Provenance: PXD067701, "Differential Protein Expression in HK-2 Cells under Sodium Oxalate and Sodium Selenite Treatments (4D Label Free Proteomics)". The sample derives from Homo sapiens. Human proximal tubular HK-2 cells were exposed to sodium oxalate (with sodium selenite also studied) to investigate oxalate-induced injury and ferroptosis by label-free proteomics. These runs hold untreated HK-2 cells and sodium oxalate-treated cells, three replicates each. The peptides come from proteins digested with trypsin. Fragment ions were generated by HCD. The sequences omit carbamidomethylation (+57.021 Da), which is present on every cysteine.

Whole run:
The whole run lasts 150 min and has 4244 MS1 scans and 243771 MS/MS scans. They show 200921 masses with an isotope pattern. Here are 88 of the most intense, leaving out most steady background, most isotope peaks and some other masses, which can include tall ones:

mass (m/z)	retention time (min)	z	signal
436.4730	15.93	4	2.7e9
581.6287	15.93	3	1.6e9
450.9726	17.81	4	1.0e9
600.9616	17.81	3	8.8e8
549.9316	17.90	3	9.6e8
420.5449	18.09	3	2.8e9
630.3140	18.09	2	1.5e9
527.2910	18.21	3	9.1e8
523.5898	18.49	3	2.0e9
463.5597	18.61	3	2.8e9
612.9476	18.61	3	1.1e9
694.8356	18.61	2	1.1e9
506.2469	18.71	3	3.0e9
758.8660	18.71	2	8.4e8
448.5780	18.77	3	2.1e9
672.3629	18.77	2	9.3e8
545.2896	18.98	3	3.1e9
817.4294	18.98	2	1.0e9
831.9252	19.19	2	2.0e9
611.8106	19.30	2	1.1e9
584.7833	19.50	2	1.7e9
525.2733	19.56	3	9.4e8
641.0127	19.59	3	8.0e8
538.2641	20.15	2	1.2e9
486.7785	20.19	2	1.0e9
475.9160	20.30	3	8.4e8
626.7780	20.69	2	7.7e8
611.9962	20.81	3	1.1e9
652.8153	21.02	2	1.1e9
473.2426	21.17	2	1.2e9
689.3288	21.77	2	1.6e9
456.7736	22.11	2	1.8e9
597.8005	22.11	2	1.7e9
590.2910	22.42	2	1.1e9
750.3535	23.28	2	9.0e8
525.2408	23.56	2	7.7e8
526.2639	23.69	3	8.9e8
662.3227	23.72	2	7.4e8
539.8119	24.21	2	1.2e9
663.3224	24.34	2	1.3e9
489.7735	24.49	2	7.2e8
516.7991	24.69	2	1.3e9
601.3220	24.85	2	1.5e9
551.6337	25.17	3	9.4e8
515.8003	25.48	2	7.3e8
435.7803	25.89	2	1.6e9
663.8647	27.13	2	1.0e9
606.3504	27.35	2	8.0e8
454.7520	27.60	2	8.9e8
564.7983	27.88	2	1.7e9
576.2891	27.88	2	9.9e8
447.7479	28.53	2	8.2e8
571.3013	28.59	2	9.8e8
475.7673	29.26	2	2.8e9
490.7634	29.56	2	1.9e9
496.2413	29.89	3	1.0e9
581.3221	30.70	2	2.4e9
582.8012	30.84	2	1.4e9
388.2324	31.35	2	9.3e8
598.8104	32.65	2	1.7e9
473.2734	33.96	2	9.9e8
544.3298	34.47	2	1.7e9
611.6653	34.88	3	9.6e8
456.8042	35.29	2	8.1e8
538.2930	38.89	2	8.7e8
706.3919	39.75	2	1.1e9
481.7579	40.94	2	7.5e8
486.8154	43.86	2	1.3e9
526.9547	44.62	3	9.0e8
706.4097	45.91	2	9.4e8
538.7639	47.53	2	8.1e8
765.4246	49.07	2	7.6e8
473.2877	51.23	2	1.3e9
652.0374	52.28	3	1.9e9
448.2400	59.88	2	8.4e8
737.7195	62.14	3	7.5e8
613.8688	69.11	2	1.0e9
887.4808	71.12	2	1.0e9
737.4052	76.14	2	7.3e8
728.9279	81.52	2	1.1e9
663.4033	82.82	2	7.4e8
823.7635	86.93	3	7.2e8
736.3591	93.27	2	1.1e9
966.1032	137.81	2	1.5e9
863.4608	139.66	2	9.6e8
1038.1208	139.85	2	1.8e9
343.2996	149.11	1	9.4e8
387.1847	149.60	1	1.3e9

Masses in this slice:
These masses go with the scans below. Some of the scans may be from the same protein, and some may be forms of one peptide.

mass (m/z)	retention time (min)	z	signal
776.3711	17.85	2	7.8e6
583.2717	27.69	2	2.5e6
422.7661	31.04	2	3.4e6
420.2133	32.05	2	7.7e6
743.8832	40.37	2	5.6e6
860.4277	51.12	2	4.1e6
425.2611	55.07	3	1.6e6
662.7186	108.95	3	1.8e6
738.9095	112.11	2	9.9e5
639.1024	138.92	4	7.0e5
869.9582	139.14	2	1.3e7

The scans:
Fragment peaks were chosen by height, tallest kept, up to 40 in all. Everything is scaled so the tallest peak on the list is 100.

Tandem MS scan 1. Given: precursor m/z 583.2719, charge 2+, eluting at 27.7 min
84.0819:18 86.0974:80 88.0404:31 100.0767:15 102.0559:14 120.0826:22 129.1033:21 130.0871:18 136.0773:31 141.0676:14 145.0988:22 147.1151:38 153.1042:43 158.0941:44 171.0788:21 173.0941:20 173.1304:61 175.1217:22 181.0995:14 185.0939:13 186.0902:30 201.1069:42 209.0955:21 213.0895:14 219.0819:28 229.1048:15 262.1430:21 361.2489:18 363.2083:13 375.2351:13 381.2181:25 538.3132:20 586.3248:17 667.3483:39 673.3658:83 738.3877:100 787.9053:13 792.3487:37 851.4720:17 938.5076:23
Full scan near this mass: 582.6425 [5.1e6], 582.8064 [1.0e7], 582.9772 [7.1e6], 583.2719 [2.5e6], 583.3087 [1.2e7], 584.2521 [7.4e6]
Annotation: 147.1151 -> y1, 586.3248 -> y5, 129.1033 -> y1-H2O, 130.0871 -> y1-NH3, 88.0404 -> a1, 219.0819 -> a2, 84.0819 -> immonium K-NH3, 102.0559 -> immonium E, 120.0826 -> immonium F
Best candidate: DMGFEPDVQK 45% / another sequence or form 55%
From: Probable ATP-dependent RNA helicase DDX23 (DDX23, Q9BUQ8), if the peptide is right

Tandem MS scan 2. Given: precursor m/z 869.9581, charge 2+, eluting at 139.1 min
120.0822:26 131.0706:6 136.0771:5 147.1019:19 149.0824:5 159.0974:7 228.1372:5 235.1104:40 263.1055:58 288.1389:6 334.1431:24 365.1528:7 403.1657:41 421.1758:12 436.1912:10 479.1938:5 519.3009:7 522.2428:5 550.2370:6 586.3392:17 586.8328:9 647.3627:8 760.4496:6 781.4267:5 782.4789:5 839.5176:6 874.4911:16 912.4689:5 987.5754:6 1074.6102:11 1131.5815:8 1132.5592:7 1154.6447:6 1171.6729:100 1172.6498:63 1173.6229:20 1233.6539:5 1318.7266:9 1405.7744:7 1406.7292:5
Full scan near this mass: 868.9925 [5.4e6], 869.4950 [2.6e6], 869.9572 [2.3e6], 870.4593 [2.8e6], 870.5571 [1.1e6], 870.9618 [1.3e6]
Annotation: 519.3009 -> y4, 647.3627 -> y5, 760.4496 -> y6, 874.4911 -> y7, 987.5754 -> y8, 1074.6102 -> y9, 1171.6729 -> y10, 586.3392 -> y10²⁺, 1318.7266 -> y11, 1405.7744 -> y12, 263.1055 -> b2, 334.1431 -> b3, 421.1758 -> b4, 1154.6447 -> y10-NH3, 403.1657 -> b4-H2O, 550.2370 -> b5-H2O, 235.1104 -> a2, 228.1372 -> int. IN, 120.0822 -> immonium F
Best candidate: DFASFPSINLQQMLK 99%
From: Protein O-glucosyltransferase 3 (POGLUT3, Q7Z4H8)

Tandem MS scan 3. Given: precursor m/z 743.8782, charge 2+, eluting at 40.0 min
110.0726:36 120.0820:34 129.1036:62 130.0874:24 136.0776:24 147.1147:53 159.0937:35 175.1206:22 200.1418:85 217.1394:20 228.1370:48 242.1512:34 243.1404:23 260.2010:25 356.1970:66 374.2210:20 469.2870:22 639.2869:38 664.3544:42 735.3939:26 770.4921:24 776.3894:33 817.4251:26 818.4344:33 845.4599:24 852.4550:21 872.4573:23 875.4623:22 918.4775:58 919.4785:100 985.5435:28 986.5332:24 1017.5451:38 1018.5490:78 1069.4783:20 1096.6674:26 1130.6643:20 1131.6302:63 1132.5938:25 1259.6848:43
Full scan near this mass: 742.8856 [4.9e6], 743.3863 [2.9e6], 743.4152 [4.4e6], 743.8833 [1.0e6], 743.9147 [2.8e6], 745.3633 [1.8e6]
Annotation: 147.1147 -> y1, 260.2010 -> y2, 664.3544 -> y5, 129.1036 -> y1-H2O, 130.0874 -> y1-NH3, 110.0726 -> immonium H, 120.0820 -> immonium F, 159.0937 -> immonium W
Best candidate: GSIWNHQPCFLK 40% / another sequence or form 60%
From: Vesicular integral-membrane protein VIP36 (LMAN2, Q12907), if the peptide is right

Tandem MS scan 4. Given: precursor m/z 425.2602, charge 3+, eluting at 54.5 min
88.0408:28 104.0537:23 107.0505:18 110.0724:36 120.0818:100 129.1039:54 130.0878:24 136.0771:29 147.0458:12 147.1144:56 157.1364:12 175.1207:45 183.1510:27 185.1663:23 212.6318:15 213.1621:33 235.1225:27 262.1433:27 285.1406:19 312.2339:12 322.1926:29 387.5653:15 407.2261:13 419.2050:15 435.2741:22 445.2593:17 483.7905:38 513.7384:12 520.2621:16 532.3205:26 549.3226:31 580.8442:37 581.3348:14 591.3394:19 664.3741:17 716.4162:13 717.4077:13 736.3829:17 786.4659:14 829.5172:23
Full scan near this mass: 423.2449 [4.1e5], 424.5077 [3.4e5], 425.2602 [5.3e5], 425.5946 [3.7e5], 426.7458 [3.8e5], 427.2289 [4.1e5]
Annotation: 147.1144 -> y1, 262.1433 -> y2, 716.4162 -> y6, 829.5172 -> y7, 483.7905 -> y8²⁺, 532.3205 -> y9²⁺, 580.8442 -> y10²⁺, 387.5653 -> y10³⁺, 445.2593 -> b4, 129.1039 -> y1-H2O, 130.0878 -> y1-NH3, 183.1510 -> a2, 88.0408 -> immonium D, 110.0724 -> immonium H
Best candidate: LPPHILEVIDK 99%
From: Probable ATP-dependent RNA helicase DDX23 (DDX23, Q9BUQ8)

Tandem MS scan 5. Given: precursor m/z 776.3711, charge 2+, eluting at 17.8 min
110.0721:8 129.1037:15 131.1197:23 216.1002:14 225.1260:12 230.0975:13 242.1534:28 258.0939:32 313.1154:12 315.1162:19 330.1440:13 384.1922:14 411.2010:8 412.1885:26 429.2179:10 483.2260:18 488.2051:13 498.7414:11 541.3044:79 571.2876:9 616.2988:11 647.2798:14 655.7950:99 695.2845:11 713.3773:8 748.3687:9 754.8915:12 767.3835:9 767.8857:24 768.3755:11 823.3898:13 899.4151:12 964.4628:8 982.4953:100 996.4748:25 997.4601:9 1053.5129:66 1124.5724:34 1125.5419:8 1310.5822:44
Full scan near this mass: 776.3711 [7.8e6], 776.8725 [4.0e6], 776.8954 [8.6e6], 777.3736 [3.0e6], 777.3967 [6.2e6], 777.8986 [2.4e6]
Annotation: 488.2051 -> y4, 616.2988 -> y5, 899.4151 -> y8, 996.4748 -> y9, 498.7414 -> y9²⁺, 1310.5822 -> y12, 655.7950 -> y12²⁺, 242.1534 -> b2, 647.2798 -> y12-NH3²⁺, 225.1260 -> b2-NH3, 315.1162 -> int. PCG
Best candidate: LQPCGPPADKPEEN 90%
From: Splicing factor 3B subunit 5 (SF3B5, Q9BWJ5)

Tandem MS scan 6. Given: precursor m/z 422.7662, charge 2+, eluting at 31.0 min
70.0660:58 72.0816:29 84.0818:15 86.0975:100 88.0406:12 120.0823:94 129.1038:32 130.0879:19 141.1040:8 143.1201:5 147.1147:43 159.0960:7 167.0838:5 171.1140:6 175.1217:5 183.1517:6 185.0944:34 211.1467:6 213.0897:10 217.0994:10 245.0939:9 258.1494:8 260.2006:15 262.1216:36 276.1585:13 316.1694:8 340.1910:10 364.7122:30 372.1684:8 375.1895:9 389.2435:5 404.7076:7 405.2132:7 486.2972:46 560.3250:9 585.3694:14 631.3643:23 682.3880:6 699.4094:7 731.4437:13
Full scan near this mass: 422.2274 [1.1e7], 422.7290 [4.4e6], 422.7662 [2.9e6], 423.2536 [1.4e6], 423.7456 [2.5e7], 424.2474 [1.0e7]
Annotation: 147.1147 -> y1, 260.2006 -> y2, 171.1140 -> b2, 258.1494 -> b3, 129.1038 -> y1-H2O, 130.0879 -> y1-NH3, 143.1201 -> a2, 72.0816 -> immonium V, 84.0818 -> immonium K-NH3, 86.0975 -> immonium L/I, 88.0406 -> immonium D
Best candidate: GISDLVLK 60% / another sequence or form 40%

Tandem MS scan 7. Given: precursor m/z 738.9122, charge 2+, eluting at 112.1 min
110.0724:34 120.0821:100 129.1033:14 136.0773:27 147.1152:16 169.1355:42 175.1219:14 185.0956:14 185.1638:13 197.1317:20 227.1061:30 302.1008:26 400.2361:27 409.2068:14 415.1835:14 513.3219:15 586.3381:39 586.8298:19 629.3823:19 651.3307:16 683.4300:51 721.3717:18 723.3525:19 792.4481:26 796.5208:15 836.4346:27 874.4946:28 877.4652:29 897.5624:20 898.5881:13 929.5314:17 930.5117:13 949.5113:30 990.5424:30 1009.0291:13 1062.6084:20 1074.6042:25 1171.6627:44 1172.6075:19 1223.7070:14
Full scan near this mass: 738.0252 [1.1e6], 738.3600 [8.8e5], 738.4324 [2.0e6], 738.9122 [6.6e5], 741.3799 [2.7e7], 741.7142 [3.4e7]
Relative to scan 2, the neutral mass is about 262.09 Da lighter. The peaks in common include that scan's y7, y9, y10 and y10²⁺.
Annotation: 147.1152 -> y1, 874.4946 -> y7, 1074.6042 -> y9, 1171.6627 -> y10, 586.3381 -> y10²⁺, 129.1033 -> y1-H2O, 120.0821 -> immonium F
Best candidate: ASFPSINLQQMLK 60% / another sequence or form 40%
From: Protein O-glucosyltransferase 3 (POGLUT3, Q7Z4H8), if the peptide is right

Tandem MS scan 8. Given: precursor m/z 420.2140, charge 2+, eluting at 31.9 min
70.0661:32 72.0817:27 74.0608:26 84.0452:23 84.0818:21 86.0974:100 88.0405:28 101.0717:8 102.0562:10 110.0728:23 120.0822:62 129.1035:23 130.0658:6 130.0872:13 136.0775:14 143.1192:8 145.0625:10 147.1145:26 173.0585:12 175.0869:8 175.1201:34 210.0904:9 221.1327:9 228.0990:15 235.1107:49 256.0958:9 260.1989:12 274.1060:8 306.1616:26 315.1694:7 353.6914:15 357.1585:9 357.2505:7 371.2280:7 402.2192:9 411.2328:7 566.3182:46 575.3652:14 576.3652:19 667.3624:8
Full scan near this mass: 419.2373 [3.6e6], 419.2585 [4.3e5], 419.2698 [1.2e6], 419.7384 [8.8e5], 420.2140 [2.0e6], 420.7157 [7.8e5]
Annotation: 175.1201 -> y1, 306.1616 -> y2, 566.3182 -> y4, 667.3624 -> y5, 173.0585 -> b2, 274.1060 -> b3, 402.2192 -> y3-NH3, 353.6914 -> y6-H2O²⁺, 256.0958 -> b3-H2O, 88.0405 -> a1, 145.0625 -> a2, 74.0608 -> immonium T, 86.0974 -> immonium L/I, 120.0822 -> immonium F
Best candidate: DGTFLMR 85% / another sequence or form 15%
From: Protein O-glucosyltransferase 3 (POGLUT3, Q7Z4H8)

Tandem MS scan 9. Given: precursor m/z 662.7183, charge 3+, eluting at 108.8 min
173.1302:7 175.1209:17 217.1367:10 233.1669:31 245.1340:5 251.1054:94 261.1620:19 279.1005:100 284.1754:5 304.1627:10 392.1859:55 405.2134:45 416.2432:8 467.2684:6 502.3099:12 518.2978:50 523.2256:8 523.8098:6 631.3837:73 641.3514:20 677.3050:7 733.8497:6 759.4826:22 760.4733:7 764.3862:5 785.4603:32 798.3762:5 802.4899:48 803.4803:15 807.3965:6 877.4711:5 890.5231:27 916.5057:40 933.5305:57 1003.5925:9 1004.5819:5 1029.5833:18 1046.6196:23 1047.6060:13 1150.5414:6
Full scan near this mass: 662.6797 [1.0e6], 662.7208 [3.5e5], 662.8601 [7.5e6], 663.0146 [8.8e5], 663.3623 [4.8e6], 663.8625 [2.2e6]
Annotation: none
Best candidate: unidentified

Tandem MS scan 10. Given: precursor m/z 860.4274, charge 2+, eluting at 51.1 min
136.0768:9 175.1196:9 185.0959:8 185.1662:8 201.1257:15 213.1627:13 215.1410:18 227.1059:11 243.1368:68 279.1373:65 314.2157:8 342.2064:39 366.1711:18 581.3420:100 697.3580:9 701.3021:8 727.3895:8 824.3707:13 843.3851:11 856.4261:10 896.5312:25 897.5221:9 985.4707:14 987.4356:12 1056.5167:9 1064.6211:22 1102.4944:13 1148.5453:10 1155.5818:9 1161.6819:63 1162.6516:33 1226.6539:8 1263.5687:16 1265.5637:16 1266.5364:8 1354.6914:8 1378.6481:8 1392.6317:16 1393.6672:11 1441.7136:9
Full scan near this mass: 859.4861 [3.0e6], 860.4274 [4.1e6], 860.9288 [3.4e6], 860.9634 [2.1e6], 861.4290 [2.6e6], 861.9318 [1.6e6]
Annotation: 279.1373 -> y2, 366.1711 -> y3, 1102.4944 -> y10, 1265.5637 -> y11, 1378.6481 -> y12, 243.1368 -> b2, 342.2064 -> b3, 1056.5167 -> b9, 1155.5818 -> b10, 1354.6914 -> b12, 1441.7136 -> b13, 215.1410 -> a2, 136.0768 -> immonium Y
Best candidate: IEVLYGDEHVAQSPY 99%
From: Protein O-glucosyltransferase 3 (POGLUT3, Q7Z4H8)

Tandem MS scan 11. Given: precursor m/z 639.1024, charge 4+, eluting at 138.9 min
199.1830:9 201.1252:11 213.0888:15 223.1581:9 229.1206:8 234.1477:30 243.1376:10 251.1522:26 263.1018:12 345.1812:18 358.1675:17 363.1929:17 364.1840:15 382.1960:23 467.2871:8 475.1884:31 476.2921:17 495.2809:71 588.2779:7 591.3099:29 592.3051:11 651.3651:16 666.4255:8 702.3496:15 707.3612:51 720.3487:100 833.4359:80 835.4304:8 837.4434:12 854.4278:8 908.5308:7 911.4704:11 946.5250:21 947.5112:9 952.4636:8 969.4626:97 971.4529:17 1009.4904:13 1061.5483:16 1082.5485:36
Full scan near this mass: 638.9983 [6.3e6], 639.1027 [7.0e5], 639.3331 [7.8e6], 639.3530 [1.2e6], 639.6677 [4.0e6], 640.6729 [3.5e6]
Annotation: 651.3651 -> y5, 837.4434 -> y6, 952.4636 -> y7, 1009.4904 -> y8, 592.3051 -> y14³⁺, 666.4255 -> b6, 908.5308 -> b8
Best candidate: KVLLPDLEFYVNLGDWPLEHR 90%
From: Protein O-glucosyltransferase 3 (POGLUT3, Q7Z4H8)
Another precursor seems to contribute: HLMLPDFDLLEDIESK (3+, m/z 639.00): 234.1477 -> y2, 251.1522 -> b2, 363.1929 -> y3, 382.1960 -> b3, 495.2809 -> b4, 707.3612 -> b6, 720.3487 -> y6, 833.4359 -> y7, 854.4278 -> b7, 969.4626 -> b8, 1061.5483 -> y9, 1082.5485 -> b9

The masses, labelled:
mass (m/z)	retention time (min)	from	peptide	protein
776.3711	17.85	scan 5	LQPCGPPADKPEEN	SF3B5
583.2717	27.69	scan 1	DMGFEPDVQK (only a guess)	DDX23, if the peptide is right
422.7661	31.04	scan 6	GISDLVLK (uncertain)	-
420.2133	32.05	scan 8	DGTFLMR	POGLUT3
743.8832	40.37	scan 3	GSIWNHQPCFLK (only a guess)	LMAN2, if the peptide is right
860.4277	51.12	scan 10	IEVLYGDEHVAQSPY	POGLUT3
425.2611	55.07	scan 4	LPPHILEVIDK	DDX23
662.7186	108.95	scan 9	unlabelled	-
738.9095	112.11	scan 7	ASFPSINLQQMLK (uncertain)	POGLUT3, if the peptide is right
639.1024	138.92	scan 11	KVLLPDLEFYVNLGDWPLEHR	POGLUT3
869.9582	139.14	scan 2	DFASFPSINLQQMLK	POGLUT3

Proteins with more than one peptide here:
- Scans 2, 8, 10 and 11: 4 peptides of Protein O-glucosyltransferase 3 (POGLUT3, Q7Z4H8). These scans cover residues 97-103, 116-130, 166-180 and 228-248 of its 507 residues. Scan 7 may belong here too.